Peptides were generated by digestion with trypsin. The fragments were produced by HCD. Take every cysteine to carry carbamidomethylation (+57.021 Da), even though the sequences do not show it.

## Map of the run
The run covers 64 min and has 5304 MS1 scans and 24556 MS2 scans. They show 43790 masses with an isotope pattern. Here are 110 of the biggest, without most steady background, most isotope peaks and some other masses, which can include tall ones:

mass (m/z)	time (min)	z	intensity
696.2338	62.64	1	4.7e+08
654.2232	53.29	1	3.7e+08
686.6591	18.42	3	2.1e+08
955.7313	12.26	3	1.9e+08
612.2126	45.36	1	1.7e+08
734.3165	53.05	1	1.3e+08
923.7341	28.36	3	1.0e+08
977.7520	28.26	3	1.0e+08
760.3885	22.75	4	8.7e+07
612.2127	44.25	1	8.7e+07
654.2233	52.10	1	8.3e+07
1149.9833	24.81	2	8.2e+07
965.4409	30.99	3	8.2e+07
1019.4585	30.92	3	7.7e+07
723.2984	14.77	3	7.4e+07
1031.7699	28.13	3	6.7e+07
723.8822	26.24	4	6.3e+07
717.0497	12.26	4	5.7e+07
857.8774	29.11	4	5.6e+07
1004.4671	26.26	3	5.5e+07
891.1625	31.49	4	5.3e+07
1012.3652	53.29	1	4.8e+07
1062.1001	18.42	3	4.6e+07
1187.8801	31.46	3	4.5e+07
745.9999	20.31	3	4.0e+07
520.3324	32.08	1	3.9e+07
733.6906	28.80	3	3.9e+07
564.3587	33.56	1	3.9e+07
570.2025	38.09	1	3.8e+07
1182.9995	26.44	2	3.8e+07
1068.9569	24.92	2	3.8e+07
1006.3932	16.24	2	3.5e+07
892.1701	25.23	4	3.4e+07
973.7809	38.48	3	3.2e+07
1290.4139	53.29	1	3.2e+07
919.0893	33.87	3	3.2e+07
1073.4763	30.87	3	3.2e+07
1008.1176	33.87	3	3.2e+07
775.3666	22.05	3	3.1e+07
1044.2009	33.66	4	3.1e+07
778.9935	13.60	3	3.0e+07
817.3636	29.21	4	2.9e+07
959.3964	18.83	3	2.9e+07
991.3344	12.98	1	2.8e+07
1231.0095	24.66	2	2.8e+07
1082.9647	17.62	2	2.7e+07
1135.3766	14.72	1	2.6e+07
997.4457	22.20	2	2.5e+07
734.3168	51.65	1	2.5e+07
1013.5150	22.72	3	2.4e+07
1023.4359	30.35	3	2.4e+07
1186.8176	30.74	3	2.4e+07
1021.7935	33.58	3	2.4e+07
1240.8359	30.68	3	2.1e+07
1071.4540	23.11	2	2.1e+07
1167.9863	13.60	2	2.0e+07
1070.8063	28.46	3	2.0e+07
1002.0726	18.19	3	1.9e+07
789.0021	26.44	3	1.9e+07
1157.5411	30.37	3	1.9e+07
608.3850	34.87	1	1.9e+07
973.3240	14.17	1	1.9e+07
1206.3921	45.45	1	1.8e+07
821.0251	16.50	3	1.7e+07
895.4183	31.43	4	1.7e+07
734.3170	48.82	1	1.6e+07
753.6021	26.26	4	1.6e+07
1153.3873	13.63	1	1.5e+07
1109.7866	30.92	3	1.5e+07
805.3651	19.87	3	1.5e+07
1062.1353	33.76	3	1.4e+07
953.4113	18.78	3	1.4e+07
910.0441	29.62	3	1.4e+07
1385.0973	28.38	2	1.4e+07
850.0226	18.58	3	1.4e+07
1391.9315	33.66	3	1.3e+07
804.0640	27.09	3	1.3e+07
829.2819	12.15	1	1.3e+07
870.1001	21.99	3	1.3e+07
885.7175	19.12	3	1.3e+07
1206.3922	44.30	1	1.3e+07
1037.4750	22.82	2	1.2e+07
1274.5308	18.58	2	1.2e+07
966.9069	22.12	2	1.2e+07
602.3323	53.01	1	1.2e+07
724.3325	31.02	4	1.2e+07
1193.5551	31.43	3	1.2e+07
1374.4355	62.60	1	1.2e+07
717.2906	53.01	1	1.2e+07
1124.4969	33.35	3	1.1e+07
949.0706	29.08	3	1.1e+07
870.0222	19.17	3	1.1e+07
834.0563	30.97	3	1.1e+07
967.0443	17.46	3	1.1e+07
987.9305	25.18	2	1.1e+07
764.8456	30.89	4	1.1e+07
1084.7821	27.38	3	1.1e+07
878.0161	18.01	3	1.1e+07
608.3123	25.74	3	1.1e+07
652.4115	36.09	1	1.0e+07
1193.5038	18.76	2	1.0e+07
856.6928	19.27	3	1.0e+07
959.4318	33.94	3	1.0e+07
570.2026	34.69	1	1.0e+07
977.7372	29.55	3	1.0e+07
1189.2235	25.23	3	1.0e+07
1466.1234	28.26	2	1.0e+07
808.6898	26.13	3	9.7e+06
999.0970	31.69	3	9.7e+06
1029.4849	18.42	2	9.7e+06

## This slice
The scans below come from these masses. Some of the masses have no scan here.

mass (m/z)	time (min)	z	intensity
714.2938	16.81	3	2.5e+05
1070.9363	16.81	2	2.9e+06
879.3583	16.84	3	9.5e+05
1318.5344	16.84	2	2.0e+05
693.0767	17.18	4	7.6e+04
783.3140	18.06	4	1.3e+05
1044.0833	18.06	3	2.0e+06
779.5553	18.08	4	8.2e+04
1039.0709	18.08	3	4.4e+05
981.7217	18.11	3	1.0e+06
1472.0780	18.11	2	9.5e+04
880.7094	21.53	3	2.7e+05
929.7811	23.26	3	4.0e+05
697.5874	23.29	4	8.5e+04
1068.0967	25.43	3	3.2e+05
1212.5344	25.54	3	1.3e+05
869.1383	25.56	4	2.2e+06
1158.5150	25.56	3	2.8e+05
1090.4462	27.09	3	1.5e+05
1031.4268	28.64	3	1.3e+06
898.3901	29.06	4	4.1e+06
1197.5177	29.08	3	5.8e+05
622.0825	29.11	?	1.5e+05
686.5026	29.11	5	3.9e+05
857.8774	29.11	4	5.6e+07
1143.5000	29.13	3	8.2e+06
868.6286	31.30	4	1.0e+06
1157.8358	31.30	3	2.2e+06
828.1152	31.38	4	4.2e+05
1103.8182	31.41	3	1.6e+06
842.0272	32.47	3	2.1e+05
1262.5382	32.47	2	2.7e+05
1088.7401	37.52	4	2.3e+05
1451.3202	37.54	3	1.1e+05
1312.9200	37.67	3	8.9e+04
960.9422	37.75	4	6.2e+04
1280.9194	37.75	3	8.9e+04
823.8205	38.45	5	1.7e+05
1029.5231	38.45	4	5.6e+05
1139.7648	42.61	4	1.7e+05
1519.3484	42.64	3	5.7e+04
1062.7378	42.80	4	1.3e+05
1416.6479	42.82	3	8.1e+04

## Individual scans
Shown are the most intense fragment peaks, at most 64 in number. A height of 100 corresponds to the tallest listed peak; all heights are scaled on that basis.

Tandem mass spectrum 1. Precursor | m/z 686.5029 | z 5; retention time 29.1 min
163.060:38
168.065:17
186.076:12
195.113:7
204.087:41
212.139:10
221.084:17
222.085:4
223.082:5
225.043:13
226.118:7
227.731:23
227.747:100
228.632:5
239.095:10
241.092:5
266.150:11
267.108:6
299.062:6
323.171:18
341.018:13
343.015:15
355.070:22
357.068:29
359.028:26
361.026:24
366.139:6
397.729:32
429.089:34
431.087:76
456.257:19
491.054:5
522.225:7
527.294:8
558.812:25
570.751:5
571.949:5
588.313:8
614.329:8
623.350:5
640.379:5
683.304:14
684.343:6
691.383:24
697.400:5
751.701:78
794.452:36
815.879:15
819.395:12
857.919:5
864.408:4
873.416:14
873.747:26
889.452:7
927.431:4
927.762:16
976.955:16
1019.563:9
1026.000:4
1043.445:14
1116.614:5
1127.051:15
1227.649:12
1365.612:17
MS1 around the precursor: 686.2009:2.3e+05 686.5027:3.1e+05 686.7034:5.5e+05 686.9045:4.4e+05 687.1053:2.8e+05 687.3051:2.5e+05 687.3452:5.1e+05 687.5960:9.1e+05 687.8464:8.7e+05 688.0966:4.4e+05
Best hit: HEN(HexNAc2Hex6)NTNLPIQHEFSLTR 0.90
Peak assignments:
168.065 ox HexNAc-2H2O
186.076 ox HexNAc-H2O
204.087 ox HexNAc
239.095 b4-H2O²⁺
267.108 b2
366.139 ox HexHexNAc
614.329 y10²⁺
623.350 y5
751.701 Y1³⁺
819.395 Y2³⁺
873.416 Y3³⁺
873.747 Y3³⁺+i
889.452 y7
927.431 Y4³⁺
1127.051 Y1²⁺
1227.649 y10

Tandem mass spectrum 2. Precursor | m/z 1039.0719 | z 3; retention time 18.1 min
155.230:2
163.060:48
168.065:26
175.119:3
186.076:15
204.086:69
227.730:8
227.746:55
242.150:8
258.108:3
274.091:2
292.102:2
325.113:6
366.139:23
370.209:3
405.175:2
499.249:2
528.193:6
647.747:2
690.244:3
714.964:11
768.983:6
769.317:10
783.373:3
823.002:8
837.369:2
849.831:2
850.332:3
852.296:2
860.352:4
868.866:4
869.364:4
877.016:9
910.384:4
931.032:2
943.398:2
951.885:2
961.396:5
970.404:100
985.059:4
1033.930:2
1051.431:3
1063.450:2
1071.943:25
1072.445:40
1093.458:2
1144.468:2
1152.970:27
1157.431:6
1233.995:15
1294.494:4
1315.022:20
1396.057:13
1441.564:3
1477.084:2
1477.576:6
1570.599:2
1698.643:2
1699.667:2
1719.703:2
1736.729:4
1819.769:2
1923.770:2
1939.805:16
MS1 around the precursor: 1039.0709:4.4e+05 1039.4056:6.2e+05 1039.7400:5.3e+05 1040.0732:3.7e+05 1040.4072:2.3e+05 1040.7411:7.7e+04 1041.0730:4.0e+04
Best hit: LQQEFHCCGSNNSR carrying about 1378 Da of N-glycan of unsettled composition 0.90
Peak assignments:
168.065 ox HexNAc-2H2O
175.119 y1
186.076 ox HexNAc-H2O
204.086 ox HexNAc
242.150 b2
258.108 QE internal
366.139 ox HexHexNAc
370.209 b3
405.175 QEF internal
499.249 b4
528.193 ox Hex2HexNAc
714.964 Y2³⁺
768.983 Y3³⁺
769.317 Y3³⁺+i
783.373 b6
823.002 Y4³⁺
868.866 Y0²⁺
869.364 Y0²⁺+i
877.016 Y5³⁺
943.398 b7
970.404 Y1²⁺
1071.943 Y2²⁺
1072.445 Y2²⁺+i
1152.970 Y3²⁺
1233.995 Y4²⁺
1315.022 Y5²⁺
1477.576 y12-H2O
1736.729 Y0
1939.805 Y1

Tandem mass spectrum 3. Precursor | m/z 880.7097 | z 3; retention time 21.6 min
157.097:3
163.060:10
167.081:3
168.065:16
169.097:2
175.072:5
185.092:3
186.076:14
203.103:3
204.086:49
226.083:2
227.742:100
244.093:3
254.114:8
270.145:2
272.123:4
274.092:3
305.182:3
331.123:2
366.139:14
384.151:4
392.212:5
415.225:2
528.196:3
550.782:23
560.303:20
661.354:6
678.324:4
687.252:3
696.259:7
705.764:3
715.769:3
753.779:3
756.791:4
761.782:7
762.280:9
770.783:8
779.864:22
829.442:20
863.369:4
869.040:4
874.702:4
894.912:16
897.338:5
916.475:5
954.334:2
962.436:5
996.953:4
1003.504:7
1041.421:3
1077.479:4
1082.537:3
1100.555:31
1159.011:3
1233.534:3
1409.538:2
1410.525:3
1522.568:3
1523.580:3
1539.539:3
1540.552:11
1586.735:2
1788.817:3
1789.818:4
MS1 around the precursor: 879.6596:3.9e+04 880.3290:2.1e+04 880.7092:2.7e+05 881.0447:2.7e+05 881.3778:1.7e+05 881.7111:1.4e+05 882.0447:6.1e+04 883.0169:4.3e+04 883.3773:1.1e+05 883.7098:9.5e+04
Best hit: SSSSASQSN(deam)HSCTSMPSSPATPASGTK 0.80 / SSSSASQ(deam)SNHSCTSMPSSPATPASGTK 0.05
Peak assignments, assuming the first:
175.072 b2
244.093 b3-H2O
254.114 PSS-H2O internal
270.145 PAT internal
272.123 PSS internal
305.182 y3
331.123 b4-H2O
392.212 y4
415.225 y9²⁺
550.782 y12²⁺
560.303 y6
661.354 y7
696.259 b14-H2O²⁺
761.782 b15-H2O²⁺
762.280 b15-NH3²⁺
770.783 b15²⁺
829.442 y9
874.702 precursor-H2O³⁺
897.338 b18-H2O²⁺
916.475 y10
1003.504 y11
1082.537 y12-H2O
1100.555 y12
1233.534 y25²⁺
1409.538 b14
1522.568 b15-H2O
1523.580 b15-H2O+i
1540.552 b15

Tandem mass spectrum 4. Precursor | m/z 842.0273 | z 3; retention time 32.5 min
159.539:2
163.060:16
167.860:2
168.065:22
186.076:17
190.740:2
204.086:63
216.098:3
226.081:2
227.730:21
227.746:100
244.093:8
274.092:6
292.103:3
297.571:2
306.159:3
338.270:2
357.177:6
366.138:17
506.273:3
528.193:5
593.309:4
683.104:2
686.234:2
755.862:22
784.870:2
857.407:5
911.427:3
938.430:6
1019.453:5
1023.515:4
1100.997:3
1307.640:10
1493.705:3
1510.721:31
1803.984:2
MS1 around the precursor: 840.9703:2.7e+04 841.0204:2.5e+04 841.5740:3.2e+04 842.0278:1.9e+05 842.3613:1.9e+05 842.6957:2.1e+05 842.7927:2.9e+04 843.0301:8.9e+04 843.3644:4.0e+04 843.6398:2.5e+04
Best hit: NELMLNSSLMR plus an N-glycan near 1216 Da; its composition is open 0.90
Peak assignments:
168.065 ox HexNAc-2H2O
186.076 ox HexNAc-H2O
204.086 ox HexNAc
216.098 a2
226.081 b2-H2O
244.093 b2
306.159 y2
357.177 b3
366.138 ox HexHexNAc
506.273 y4
528.193 ox Hex2HexNAc
593.309 y5
755.862 Y1²⁺
857.407 Y2²⁺
938.430 Y3²⁺
1019.453 Y4²⁺
1307.640 Y0
1510.721 Y1

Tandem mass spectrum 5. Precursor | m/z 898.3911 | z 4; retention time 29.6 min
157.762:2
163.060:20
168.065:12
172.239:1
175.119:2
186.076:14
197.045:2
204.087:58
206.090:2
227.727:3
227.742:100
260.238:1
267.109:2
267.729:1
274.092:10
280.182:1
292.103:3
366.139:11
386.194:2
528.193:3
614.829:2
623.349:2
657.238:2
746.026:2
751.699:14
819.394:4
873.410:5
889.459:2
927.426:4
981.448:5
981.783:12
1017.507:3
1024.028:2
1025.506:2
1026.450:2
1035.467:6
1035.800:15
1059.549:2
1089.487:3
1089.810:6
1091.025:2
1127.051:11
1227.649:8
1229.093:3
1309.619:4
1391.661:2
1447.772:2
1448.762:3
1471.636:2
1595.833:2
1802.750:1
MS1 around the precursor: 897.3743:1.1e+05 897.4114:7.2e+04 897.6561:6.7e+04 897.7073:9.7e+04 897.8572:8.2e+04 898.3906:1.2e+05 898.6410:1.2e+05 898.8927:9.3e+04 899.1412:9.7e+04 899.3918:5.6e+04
Best hit: HENNTNLPIQHEFSLTR with an N-glycan of about 1541 Da, composition not settled 0.90
Peak assignments:
168.065 ox HexNAc-2H2O
175.119 y1
186.076 ox HexNAc-H2O
204.087 ox HexNAc
267.109 b2
366.139 ox HexHexNAc
528.193 ox Hex2HexNAc
623.349 y5
751.699 Y1³⁺
819.394 Y2³⁺
873.410 Y3³⁺
889.459 y7
927.426 Y4³⁺
981.448 Y5³⁺
981.783 Y5³⁺+i
1017.507 y8
1025.506 Y0²⁺
1127.051 Y1²⁺
1227.649 y10
1309.619 Y3²⁺

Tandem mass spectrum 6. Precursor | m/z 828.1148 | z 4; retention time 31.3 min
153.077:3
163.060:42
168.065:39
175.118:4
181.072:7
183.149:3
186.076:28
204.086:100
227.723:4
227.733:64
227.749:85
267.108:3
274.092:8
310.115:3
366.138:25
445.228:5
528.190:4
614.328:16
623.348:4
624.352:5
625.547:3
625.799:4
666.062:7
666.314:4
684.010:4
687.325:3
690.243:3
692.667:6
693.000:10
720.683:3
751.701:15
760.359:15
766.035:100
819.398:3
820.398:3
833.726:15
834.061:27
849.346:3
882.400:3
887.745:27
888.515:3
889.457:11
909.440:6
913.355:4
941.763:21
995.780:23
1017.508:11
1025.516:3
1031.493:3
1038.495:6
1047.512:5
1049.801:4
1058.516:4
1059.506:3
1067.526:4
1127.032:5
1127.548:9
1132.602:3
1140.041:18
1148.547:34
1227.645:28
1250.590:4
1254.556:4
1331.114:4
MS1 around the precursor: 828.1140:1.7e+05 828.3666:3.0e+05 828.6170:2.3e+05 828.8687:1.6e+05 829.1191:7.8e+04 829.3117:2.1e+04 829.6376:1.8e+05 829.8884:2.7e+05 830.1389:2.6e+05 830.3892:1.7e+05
Best hit: HENNTNLPIQHEFSLTR carrying about 1257 Da of N-glycan of unsettled composition, taking the precursor as the M+2 isotope peak 0.90
Peak assignments:
168.065 ox HexNAc-2H2O
175.118 y1
186.076 ox HexNAc-H2O
204.086 ox HexNAc
267.108 b2
366.138 ox HexHexNAc
445.228 y7²⁺
528.190 ox Hex2HexNAc
614.328 y10²⁺
623.348 y5
684.010 Y0³⁺
751.701 Y1³⁺
819.398 Y2³⁺
889.457 y7
1017.508 y8
1227.645 y10

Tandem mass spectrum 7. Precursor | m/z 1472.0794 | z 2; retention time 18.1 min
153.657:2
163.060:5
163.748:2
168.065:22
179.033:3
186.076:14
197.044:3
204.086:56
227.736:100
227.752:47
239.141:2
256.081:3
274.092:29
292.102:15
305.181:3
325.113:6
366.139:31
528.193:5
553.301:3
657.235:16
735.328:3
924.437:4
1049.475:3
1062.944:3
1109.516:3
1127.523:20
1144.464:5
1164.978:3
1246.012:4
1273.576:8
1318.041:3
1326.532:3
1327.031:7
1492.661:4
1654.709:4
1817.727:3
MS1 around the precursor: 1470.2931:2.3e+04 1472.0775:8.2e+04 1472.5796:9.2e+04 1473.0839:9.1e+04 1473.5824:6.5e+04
Best hit: EQN(HexNAc3Hex6Fuc1NeuAc1)FTSAK 0.90
Peak assignments:
168.065 ox HexNAc-2H2O
186.076 ox HexNAc-H2O
204.086 ox HexNAc
274.092 ox NeuAc-H2O
292.102 ox NeuAc
305.181 y3
366.139 ox HexHexNAc
528.193 ox Hex2HexNAc
553.301 y5
657.235 ox HexHexNAcNeuAc
924.437 Y0
1127.523 Y1
1273.576 Y1+Fuc
1492.661 Y3
1654.709 Y4

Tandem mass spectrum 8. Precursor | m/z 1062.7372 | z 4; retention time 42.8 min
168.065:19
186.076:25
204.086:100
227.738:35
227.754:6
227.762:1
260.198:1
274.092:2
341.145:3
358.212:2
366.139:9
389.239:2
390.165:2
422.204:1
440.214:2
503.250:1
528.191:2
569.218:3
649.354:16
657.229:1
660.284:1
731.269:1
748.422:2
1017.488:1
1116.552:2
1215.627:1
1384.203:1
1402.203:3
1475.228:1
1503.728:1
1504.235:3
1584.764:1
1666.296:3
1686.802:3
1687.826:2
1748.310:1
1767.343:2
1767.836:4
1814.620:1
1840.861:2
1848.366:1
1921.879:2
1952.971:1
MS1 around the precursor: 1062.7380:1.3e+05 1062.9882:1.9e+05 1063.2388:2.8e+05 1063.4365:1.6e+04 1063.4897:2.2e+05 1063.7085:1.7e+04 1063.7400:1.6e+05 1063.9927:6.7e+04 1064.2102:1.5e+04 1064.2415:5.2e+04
Best hit: EQTVSDPFLVVSN(HexNAc5Hex3Fuc1)TSTFVPYEIK 0.90
Peak assignments:
168.065 ox HexNAc-2H2O
186.076 ox HexNAc-H2O
204.086 ox HexNAc
260.198 y2
341.145 b3-H2O
358.212 PFL internal
366.139 ox HexHexNAc
389.239 y3
390.165 PYE internal
440.214 b4-H2O
503.250 PYEI internal
528.191 ox Hex2HexNAc
649.354 y5
660.284 b6
748.422 y6
1017.488 b9
1116.552 b10
1215.627 b11
1402.203 Y1²⁺
1475.228 Y1+Fuc²⁺
1503.728 Y2²⁺
1504.235 Y2²⁺+i
1584.764 Y3²⁺
1687.826 b16-H2O

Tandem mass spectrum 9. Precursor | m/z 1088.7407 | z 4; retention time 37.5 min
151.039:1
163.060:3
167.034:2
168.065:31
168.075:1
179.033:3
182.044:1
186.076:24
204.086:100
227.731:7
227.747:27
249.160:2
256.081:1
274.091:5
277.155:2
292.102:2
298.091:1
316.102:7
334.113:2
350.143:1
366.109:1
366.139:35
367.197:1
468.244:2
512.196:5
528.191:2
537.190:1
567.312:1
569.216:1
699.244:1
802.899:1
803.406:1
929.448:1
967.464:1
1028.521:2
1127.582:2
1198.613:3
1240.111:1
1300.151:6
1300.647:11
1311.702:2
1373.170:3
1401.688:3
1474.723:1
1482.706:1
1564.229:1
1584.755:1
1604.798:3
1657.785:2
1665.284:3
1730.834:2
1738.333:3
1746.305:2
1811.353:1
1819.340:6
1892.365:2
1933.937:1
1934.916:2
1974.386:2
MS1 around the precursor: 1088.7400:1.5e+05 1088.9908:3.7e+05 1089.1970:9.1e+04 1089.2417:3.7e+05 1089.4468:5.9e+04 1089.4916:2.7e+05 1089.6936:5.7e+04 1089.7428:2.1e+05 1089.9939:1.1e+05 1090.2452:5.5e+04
Best hit: YIITWDHVVALSNESTVTGYK, glycosylated (about 1956 Da of glycan, composition uncertain) 0.90
Peak assignments:
168.065 ox HexNAc-2H2O
186.076 ox HexNAc-H2O
204.086 ox HexNAc
249.160 a2
277.155 b2
366.139 ox HexHexNAc
367.197 y3
468.244 y4
512.196 ox HexHexNAcFuc
528.191 ox Hex2HexNAc
567.312 y5
929.448 b7
1028.521 b8
1127.582 b9
1198.613 b10
1300.151 Y1²⁺
1300.647 Y1²⁺+i
1311.702 b11
1373.170 Y1+Fuc²⁺
1401.688 Y2²⁺
1474.723 Y2+Fuc²⁺
1482.706 Y3²⁺

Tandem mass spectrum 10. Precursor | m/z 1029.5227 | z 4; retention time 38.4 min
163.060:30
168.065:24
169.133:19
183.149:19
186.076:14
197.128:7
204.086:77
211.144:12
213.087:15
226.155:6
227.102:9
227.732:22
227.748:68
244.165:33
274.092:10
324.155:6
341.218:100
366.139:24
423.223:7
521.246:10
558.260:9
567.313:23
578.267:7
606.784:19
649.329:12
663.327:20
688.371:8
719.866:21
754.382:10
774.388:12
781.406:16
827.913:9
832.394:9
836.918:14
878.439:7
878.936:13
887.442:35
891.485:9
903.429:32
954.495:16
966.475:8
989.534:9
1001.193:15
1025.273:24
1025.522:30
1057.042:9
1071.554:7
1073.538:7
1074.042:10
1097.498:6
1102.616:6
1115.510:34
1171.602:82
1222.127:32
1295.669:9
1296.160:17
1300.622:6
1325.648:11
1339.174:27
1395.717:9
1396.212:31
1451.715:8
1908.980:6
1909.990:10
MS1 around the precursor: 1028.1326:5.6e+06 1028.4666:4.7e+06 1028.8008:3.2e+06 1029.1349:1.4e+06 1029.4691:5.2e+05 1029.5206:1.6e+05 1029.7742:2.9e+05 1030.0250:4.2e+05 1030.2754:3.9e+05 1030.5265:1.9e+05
Best hit: APSHQGPVEPDPILSFTPVTLQSRPEPSSGDGAPVPEPPK 0.90
Peak assignments:
169.133 PV-CO internal
183.149 PI-CO internal
197.128 PV internal
211.144 PI internal
213.087 PD internal
226.155 y2-H2O
227.102 EP internal
244.165 y2
324.155 PEP internal
341.218 y3
423.223 PVEP internal
521.246 b5
558.260 b11²⁺
567.313 y5
578.267 b6
606.784 b12²⁺
663.327 b13²⁺
719.866 b14²⁺
754.382 b15-H2O²⁺
774.388 b8
781.406 y23³⁺
827.913 b16-H2O²⁺
836.918 b16²⁺
878.439 b17-H2O²⁺
878.936 b17-NH3²⁺
887.442 b17²⁺
891.485 y9
903.429 b9
966.475 y19²⁺
1025.273 precursor-NH3⁴⁺
1025.522 precursor-NH3⁴⁺+i
1071.554 y31³⁺
1073.538 y21²⁺
1074.042 y21²⁺+i
1097.498 b11-H2O
1115.510 b11
1171.602 y23²⁺
1222.127 y24²⁺
1295.669 y25²⁺
1296.160 y25²⁺+i
1325.648 b13
1339.174 y26²⁺
1395.717 y27²⁺

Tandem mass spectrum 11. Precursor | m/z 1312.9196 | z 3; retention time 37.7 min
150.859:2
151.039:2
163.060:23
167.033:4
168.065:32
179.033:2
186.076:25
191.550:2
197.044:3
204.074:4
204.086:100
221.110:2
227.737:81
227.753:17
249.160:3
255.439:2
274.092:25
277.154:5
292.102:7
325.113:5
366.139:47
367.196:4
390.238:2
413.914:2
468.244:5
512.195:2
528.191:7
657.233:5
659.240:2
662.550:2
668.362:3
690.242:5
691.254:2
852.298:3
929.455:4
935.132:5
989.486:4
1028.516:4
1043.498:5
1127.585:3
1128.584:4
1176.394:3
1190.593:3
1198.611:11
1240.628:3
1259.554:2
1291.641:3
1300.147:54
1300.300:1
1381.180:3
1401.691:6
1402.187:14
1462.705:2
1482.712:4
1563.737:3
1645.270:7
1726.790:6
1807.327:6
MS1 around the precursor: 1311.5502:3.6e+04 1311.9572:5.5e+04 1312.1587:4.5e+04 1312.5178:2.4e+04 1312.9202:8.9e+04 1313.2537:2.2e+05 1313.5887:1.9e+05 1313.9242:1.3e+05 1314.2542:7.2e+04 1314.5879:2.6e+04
Best hit: YIITWDHVVALSNESTVTGYK, glycosylated (about 1541 Da of glycan, composition uncertain) 0.90
Peak assignments:
168.065 ox HexNAc-2H2O
186.076 ox HexNAc-H2O
204.086 ox HexNAc
249.160 a2
277.154 b2
366.139 ox HexHexNAc
367.196 y3
390.238 b3
468.244 y4
528.191 ox Hex2HexNAc
668.362 y6
929.455 b7
1028.516 b8
1127.585 b9
1198.611 b10
1300.147 Y1²⁺
1401.691 Y2²⁺
1402.187 Y2²⁺+i
1482.712 Y3²⁺
1563.737 Y4²⁺

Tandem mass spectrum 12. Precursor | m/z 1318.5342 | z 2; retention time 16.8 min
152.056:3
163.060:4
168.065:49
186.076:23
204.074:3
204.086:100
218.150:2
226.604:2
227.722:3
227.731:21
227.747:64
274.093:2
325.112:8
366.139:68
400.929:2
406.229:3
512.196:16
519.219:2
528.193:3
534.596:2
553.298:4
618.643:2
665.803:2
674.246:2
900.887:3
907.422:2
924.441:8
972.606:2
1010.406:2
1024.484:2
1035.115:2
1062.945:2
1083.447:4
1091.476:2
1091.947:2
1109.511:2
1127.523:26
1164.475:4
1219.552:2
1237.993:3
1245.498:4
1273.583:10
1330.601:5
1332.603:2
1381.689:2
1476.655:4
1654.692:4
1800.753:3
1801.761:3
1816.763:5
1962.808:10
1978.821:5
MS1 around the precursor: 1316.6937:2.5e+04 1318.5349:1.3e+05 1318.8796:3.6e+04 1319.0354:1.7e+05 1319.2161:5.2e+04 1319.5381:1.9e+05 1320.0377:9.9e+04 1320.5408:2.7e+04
Best hit: EQNFTSAK with an N-glycan of about 1712 Da, composition not settled 0.90
Peak assignments:
168.065 ox HexNAc-2H2O
186.076 ox HexNAc-H2O
204.086 ox HexNAc
218.150 y2
366.139 ox HexHexNAc
406.229 y4
512.196 ox HexHexNAcFuc
519.219 b4
528.193 ox Hex2HexNAc
553.298 y5
665.803 Y2²⁺
924.441 Y0
1127.523 Y1
1273.583 Y1+Fuc
1330.601 Y2
1476.655 Y2+Fuc
1654.692 Y4
1816.763 Y5

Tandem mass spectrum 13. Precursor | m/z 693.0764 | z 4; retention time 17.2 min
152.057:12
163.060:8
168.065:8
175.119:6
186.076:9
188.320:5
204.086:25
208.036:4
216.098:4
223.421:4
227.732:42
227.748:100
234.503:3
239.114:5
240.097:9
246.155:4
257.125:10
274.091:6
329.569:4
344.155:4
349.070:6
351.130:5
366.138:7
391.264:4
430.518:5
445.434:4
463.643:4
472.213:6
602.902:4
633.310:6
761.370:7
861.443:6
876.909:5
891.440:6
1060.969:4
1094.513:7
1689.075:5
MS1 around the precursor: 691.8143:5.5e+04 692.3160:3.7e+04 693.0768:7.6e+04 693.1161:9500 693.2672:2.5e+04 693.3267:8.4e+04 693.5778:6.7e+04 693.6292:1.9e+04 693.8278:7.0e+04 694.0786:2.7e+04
Best hit: SQQQQQQQQQQQQQQQQQQMAR 0.90
Peak assignments:
175.119 y1
216.098 b2
246.155 y2
344.155 b3
472.213 b4
633.310 y5
761.370 y6

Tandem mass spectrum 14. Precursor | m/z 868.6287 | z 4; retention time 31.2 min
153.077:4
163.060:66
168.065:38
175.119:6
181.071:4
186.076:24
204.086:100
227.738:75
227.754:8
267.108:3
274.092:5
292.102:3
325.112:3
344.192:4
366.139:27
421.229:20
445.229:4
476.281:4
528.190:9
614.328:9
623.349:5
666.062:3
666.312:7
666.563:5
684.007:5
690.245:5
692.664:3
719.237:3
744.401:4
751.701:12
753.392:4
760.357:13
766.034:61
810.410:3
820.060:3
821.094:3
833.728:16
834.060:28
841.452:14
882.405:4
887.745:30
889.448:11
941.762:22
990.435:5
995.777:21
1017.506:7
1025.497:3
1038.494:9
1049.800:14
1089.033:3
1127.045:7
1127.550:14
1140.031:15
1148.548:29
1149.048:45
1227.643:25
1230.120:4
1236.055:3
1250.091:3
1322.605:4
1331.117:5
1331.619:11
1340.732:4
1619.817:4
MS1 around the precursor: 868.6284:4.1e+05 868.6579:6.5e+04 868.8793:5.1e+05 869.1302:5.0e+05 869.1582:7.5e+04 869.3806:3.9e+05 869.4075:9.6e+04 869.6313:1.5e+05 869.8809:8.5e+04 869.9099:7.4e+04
Best hit: HENNTNLPIQHEFSLTR with an N-glycan of about 1419 Da, composition not settled, taking the precursor as the M+2 isotope peak 0.90
Peak assignments:
168.065 ox HexNAc-2H2O
175.119 y1
186.076 ox HexNAc-H2O
204.086 ox HexNAc
267.108 b2
366.139 ox HexHexNAc
445.229 y7²⁺
476.281 y4
528.190 ox Hex2HexNAc
614.328 y10²⁺
623.349 y5
684.007 Y0³⁺
751.701 Y1³⁺
889.448 y7
1017.506 y8
1025.497 Y0²⁺
1127.045 Y1²⁺
1127.550 Y1²⁺+i
1227.643 y10
1340.732 y11

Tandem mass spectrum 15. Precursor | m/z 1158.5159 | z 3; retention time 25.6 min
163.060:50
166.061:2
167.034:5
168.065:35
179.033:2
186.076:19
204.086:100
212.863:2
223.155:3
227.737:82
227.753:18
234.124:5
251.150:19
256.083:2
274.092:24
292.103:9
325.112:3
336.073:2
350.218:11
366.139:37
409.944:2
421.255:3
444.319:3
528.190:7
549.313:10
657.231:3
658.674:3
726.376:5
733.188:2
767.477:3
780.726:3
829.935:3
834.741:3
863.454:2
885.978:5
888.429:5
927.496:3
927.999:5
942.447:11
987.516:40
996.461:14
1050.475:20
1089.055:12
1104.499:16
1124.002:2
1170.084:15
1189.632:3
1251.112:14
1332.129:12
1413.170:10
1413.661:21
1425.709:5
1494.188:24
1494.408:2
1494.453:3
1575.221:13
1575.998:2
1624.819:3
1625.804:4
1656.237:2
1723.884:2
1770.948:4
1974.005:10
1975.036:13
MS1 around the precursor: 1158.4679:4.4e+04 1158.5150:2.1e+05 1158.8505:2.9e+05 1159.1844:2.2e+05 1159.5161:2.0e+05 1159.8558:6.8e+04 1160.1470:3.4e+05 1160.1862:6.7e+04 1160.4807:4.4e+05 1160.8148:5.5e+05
Best hit: LHVAQPENDSHVALLK, glycosylated (about 1703 Da of glycan, composition uncertain) 0.90
Peak assignments:
168.065 ox HexNAc-2H2O
186.076 ox HexNAc-H2O
204.086 ox HexNAc
223.155 a2
251.150 b2
350.218 b3
366.139 ox HexHexNAc
421.255 b4
444.319 y4
528.190 ox Hex2HexNAc
549.313 b5
658.674 Y1³⁺
726.376 Y2³⁺
767.477 y7
885.978 Y0²⁺
888.429 Y5³⁺
987.516 Y1²⁺
1089.055 Y2²⁺
1170.084 Y3²⁺
1251.112 Y4²⁺
1332.129 Y5²⁺
1770.948 Y0

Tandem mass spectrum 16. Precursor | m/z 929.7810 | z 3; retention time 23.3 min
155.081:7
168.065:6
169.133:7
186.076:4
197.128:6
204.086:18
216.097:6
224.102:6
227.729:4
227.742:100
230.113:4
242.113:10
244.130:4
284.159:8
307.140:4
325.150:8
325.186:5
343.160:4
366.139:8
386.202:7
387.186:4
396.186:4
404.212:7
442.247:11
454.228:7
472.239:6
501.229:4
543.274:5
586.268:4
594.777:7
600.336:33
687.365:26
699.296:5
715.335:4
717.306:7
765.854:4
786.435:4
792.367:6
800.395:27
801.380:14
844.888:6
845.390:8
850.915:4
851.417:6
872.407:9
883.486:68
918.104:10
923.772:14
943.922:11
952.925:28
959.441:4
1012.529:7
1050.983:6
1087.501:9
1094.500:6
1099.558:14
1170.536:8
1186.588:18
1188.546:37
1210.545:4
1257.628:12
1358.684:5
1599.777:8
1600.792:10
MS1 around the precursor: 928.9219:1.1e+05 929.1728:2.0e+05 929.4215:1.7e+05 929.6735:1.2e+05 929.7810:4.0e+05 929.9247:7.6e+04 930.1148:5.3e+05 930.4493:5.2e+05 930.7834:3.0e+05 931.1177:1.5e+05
Best hit: KDVEAGGSQSQTPGSTASSEPVSPVQEK 0.99
Peak assignments:
155.081 PG internal
169.133 PV-CO internal
197.128 PV internal
216.097 SQ internal
224.102 PGS-H2O internal
230.113 QT internal
242.113 PGS internal
244.130 b2
284.159 PVS internal
325.186 b3-H2O
343.160 TPGS internal
386.202 y3-H2O
387.186 y3-NH3
404.212 y3
442.247 y8²⁺
454.228 b4-H2O
472.239 b4
501.229 PGSTAS internal
543.274 b5
586.268 b12-NH3²⁺
594.777 b12²⁺
600.336 y5
687.365 y6
715.335 b15²⁺
765.854 b16²⁺
786.435 y7
792.367 b17-H2O²⁺
800.395 y16²⁺
844.888 b18²⁺
845.390 b18²⁺+i
850.915 y17²⁺
851.417 y17²⁺+i
872.407 b9
883.486 y8
923.772 precursor-H2O³⁺
943.922 b20-H2O²⁺
952.925 b20²⁺
959.441 b10
1012.529 y9
1050.983 b22²⁺
1087.501 b11
1094.500 b23²⁺
1099.558 y10
1170.536 b12-H2O
1186.588 y11
1188.546 b12
1257.628 y12
1358.684 y13
1599.777 y16
1600.792 y16+i

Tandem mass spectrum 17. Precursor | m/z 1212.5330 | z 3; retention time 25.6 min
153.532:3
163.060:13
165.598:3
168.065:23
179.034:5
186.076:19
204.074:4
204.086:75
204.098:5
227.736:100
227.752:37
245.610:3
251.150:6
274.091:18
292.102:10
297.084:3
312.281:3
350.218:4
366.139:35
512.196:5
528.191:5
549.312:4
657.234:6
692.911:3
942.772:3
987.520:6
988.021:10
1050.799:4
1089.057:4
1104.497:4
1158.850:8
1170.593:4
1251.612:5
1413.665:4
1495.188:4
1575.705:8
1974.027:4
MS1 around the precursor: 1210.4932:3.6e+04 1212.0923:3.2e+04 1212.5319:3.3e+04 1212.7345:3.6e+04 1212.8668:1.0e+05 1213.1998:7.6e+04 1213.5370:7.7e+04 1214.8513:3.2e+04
Best hit: LHVAQPENDSHVALLK, glycosylated (about 1865 Da of glycan, composition uncertain) 0.90
Peak assignments:
168.065 ox HexNAc-2H2O
186.076 ox HexNAc-H2O
204.086 ox HexNAc
251.150 b2
350.218 b3
366.139 ox HexHexNAc
528.191 ox Hex2HexNAc
549.312 b5
987.520 Y1²⁺
988.021 Y1²⁺+i
1089.057 Y2²⁺
1974.027 Y1

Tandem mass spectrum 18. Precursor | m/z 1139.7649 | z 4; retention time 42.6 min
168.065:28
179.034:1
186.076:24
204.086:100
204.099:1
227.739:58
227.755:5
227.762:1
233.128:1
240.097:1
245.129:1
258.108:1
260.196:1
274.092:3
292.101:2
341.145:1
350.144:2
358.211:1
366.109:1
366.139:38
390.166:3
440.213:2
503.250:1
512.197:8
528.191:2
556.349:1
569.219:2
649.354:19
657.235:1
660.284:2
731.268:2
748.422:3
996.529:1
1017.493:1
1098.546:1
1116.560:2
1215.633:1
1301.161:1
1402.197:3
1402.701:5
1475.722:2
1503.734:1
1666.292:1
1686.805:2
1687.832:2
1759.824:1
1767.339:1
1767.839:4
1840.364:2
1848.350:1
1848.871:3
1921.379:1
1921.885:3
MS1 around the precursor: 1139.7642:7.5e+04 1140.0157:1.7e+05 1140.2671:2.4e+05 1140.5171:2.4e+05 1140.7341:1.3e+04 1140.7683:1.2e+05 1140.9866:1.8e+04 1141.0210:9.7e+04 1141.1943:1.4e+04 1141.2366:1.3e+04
Best hit: EQTVSDPFLVVSNTSTFVPYEIK carrying about 1956 Da of N-glycan of unsettled composition 0.90
Peak assignments:
168.065 ox HexNAc-2H2O
186.076 ox HexNAc-H2O
204.086 ox HexNAc
240.097 b2-H2O
245.129 PF internal
258.108 b2
260.196 y2
341.145 b3-H2O
358.211 PFL internal
366.139 ox HexHexNAc
390.166 PYE internal
440.213 b4-H2O
503.250 PYEI internal
512.197 ox HexHexNAcFuc
528.191 ox Hex2HexNAc
556.349 PFLVV internal
649.354 y5
660.284 b6
748.422 y6
996.529 y8
1017.493 b9
1098.546 b10-H2O
1116.560 b10
1215.633 b11
1402.197 Y1²⁺
1402.701 Y1²⁺+i
1503.734 Y2²⁺
1687.832 b16-H2O

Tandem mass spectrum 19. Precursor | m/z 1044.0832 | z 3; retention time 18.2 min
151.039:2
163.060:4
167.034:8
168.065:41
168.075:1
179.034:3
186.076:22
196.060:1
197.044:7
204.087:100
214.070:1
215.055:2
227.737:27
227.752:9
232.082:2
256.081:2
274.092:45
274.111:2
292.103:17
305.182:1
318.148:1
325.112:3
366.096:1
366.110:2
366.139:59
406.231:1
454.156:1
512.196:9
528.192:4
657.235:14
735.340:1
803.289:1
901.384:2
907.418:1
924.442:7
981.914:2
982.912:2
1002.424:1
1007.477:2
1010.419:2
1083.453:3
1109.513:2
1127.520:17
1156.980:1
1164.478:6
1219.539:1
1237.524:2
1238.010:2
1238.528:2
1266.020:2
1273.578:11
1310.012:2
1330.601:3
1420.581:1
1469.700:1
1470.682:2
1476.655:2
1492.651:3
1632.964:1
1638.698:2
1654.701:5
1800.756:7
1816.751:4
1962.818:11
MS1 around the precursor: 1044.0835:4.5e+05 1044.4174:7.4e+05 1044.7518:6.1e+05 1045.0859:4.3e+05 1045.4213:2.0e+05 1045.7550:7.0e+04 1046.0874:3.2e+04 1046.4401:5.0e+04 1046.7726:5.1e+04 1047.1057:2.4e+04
Best hit: EQNFTSAK plus an N-glycan near 2206 Da; its composition is open 0.90
Peak assignments:
168.065 ox HexNAc-2H2O
186.076 ox HexNAc-H2O
204.087 ox HexNAc
274.092 ox NeuAc-H2O
292.103 ox NeuAc
305.182 y3
366.139 ox HexHexNAc
406.231 y4
512.196 ox HexHexNAcFuc
528.192 ox Hex2HexNAc
657.235 ox HexHexNAcNeuAc
924.442 Y0
1127.520 Y1
1273.578 Y1+Fuc
1330.601 Y2
1476.655 Y2+Fuc
1492.651 Y3
1654.701 Y4
1816.751 Y5

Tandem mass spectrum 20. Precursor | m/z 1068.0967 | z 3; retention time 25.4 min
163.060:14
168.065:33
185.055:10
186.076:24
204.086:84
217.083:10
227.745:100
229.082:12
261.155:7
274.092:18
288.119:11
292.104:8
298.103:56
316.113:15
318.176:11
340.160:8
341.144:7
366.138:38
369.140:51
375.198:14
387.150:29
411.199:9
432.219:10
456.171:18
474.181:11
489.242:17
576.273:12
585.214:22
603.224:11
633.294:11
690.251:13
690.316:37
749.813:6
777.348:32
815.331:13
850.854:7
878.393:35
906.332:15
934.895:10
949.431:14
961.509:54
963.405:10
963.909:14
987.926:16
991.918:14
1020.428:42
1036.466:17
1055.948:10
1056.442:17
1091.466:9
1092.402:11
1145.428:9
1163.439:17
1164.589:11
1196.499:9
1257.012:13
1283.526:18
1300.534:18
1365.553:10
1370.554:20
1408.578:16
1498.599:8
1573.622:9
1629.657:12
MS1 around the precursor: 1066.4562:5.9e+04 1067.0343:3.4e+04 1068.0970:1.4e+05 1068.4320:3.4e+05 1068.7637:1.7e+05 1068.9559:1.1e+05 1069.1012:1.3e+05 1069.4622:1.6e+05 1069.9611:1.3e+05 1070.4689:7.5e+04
Best hit: (ac)-ADSASESDTDAAGGGPAAMQSSCSATSGGSGGGGGGK 0.99
Peak assignments:
217.083 SE internal
229.082 b2
261.155 y3
288.119 a3
298.103 b3-H2O
316.113 b3
318.176 y4
369.140 b4-H2O
375.198 y5
387.150 b4
432.219 y6
456.171 b5-H2O
474.181 b5
489.242 y7
576.273 y8
585.214 b6-H2O
603.224 b6
633.294 y9
690.251 b7
690.316 y10
749.813 y18²⁺
777.348 y11
815.331 y19²⁺
850.854 y20²⁺
878.393 y12
906.332 b9
934.895 y22²⁺
949.431 y13
963.405 y23²⁺
963.909 y23²⁺+i
991.918 y24²⁺
1020.428 y25²⁺
1036.466 y14
1055.948 y26²⁺
1056.442 y26²⁺+i
1091.466 y27²⁺
1092.402 b11
1145.428 b12-H2O
1163.439 b12
1196.499 y15
1257.012 y30²⁺
1283.526 y16
1300.534 y31²⁺
1370.554 y17
1408.578 y33²⁺
1573.622 b18
1629.657 y19

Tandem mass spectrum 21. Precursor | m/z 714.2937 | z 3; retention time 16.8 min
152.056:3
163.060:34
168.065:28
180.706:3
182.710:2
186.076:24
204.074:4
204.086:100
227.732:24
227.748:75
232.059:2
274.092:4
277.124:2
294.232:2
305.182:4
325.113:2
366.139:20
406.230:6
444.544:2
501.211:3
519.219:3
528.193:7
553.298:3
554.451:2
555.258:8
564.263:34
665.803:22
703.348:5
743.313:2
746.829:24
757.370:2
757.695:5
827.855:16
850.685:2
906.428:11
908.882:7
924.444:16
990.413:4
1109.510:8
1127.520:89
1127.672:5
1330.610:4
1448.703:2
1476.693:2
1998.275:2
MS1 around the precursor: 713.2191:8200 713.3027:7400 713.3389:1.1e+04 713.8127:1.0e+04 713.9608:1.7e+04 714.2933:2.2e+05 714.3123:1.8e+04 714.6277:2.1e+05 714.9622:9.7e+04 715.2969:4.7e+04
Best hit: EQN(HexNAc2Hex5)FTSAK 0.90
Peak assignments:
168.065 ox HexNAc-2H2O
186.076 ox HexNAc-H2O
204.086 ox HexNAc
305.182 y3
366.139 ox HexHexNAc
406.230 y4
501.211 b4-H2O
519.219 b4
528.193 ox Hex2HexNAc
553.298 y5
564.263 Y1²⁺
665.803 Y2²⁺
746.829 Y3²⁺
827.855 Y4²⁺
908.882 Y5²⁺
924.444 Y0
1127.520 Y1
1330.610 Y2

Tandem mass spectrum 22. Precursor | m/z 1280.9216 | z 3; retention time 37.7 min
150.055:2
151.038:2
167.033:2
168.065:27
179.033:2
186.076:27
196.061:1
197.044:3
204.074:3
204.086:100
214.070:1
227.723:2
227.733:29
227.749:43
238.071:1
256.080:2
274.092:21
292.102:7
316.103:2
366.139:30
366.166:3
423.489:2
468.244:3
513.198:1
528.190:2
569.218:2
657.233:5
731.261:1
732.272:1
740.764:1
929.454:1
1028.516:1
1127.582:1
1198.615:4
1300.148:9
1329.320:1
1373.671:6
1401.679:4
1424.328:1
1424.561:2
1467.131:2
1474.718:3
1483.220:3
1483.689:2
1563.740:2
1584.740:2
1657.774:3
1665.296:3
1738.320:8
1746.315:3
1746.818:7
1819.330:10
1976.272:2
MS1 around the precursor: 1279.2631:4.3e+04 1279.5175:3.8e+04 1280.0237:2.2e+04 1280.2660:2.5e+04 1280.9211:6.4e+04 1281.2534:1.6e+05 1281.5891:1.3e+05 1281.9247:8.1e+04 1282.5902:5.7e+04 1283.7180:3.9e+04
Best hit: YIITWDHVVALSNESTVTGYK with an N-glycan of about 1445 Da, composition not settled 0.90
Peak assignments:
168.065 ox HexNAc-2H2O
186.076 ox HexNAc-H2O
204.086 ox HexNAc
366.139 ox HexHexNAc
468.244 y4
528.190 ox Hex2HexNAc
929.454 b7
1028.516 b8
1127.582 b9
1198.615 b10
1300.148 Y1²⁺
1401.679 Y2²⁺
1474.718 Y2+Fuc²⁺
1563.740 Y4²⁺

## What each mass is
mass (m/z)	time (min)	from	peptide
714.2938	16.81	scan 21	EQN(HexNAc2Hex5)FTSAK
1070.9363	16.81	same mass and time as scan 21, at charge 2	EQN(HexNAc2Hex5)FTSAK
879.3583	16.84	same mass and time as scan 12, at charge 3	EQNFTSAK carrying about 1712 Da of N-glycan of unsettled composition
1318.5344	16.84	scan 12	EQNFTSAK, glycosylated (about 1712 Da of glycan, composition uncertain)
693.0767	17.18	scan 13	SQQQQQQQQQQQQQQQQQQMAR
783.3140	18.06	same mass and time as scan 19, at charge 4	EQNFTSAK with an N-glycan of about 2206 Da, composition not settled
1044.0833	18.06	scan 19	EQNFTSAK carrying about 2206 Da of N-glycan of unsettled composition
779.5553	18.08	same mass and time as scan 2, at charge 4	LQQEFHCCGSNNSR with an N-glycan of about 1378 Da, composition not settled
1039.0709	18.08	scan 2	LQQEFHCCGSNNSR, glycosylated (about 1378 Da of glycan, composition uncertain)
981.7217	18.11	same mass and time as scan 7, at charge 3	EQN(HexNAc3Hex6Fuc1NeuAc1)FTSAK
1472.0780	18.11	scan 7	EQN(HexNAc3Hex6Fuc1NeuAc1)FTSAK
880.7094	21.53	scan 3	SSSSASQSN(deam)HSCTSMPSSPATPASGTK (site uncertain)
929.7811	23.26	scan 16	KDVEAGGSQSQTPGSTASSEPVSPVQEK
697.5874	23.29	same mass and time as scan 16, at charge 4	KDVEAGGSQSQTPGSTASSEPVSPVQEK
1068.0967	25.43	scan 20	(ac)-ADSASESDTDAAGGGPAAMQSSCSATSGGSGGGGGGK
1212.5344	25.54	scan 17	LHVAQPENDSHVALLK carrying about 1865 Da of N-glycan of unsettled composition
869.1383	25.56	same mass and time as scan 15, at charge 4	LHVAQPENDSHVALLK, glycosylated (about 1703 Da of glycan, composition uncertain)
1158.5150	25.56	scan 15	LHVAQPENDSHVALLK, glycosylated (about 1703 Da of glycan, composition uncertain)
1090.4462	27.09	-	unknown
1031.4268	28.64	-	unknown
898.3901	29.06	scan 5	HENNTNLPIQHEFSLTR carrying about 1541 Da of N-glycan of unsettled composition
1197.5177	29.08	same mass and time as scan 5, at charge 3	HENNTNLPIQHEFSLTR plus an N-glycan near 1541 Da; its composition is open
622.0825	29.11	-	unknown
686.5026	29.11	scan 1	HEN(HexNAc2Hex6)NTNLPIQHEFSLTR
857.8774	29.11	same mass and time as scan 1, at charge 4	HEN(HexNAc2Hex6)NTNLPIQHEFSLTR
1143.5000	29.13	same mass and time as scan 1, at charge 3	HEN(HexNAc2Hex6)NTNLPIQHEFSLTR
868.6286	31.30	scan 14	HENNTNLPIQHEFSLTR, glycosylated (about 1419 Da of glycan, composition uncertain), taking the precursor as the M+2 isotope peak
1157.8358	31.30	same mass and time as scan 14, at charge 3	HENNTNLPIQHEFSLTR with an N-glycan of about 1419 Da, composition not settled, taking the precursor as the M+2 isotope peak
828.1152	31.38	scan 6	HENNTNLPIQHEFSLTR plus an N-glycan near 1257 Da; its composition is open, taking the precursor as the M+2 isotope peak
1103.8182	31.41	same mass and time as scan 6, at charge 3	HENNTNLPIQHEFSLTR carrying about 1257 Da of N-glycan of unsettled composition, taking the precursor as the M+2 isotope peak
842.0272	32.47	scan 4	NELMLNSSLMR plus an N-glycan near 1216 Da; its composition is open
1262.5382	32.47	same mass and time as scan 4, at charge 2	NELMLNSSLMR carrying about 1216 Da of N-glycan of unsettled composition
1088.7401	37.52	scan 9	YIITWDHVVALSNESTVTGYK with an N-glycan of about 1956 Da, composition not settled
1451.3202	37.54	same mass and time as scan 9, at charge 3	YIITWDHVVALSNESTVTGYK plus an N-glycan near 1956 Da; its composition is open
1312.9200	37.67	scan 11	YIITWDHVVALSNESTVTGYK plus an N-glycan near 1541 Da; its composition is open
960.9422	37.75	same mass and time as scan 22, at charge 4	YIITWDHVVALSNESTVTGYK, glycosylated (about 1445 Da of glycan, composition uncertain)
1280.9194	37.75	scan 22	YIITWDHVVALSNESTVTGYK, glycosylated (about 1445 Da of glycan, composition uncertain)
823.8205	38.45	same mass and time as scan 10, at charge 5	APSHQGPVEPDPILSFTPVTLQSRPEPSSGDGAPVPEPPK
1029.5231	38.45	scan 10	APSHQGPVEPDPILSFTPVTLQSRPEPSSGDGAPVPEPPK
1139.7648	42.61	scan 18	EQTVSDPFLVVSNTSTFVPYEIK plus an N-glycan near 1956 Da; its composition is open
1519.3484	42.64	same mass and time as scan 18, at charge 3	EQTVSDPFLVVSNTSTFVPYEIK carrying about 1956 Da of N-glycan of unsettled composition
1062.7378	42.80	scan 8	EQTVSDPFLVVSN(HexNAc5Hex3Fuc1)TSTFVPYEIK
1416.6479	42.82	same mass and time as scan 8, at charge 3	EQTVSDPFLVVSN(HexNAc5Hex3Fuc1)TSTFVPYEIK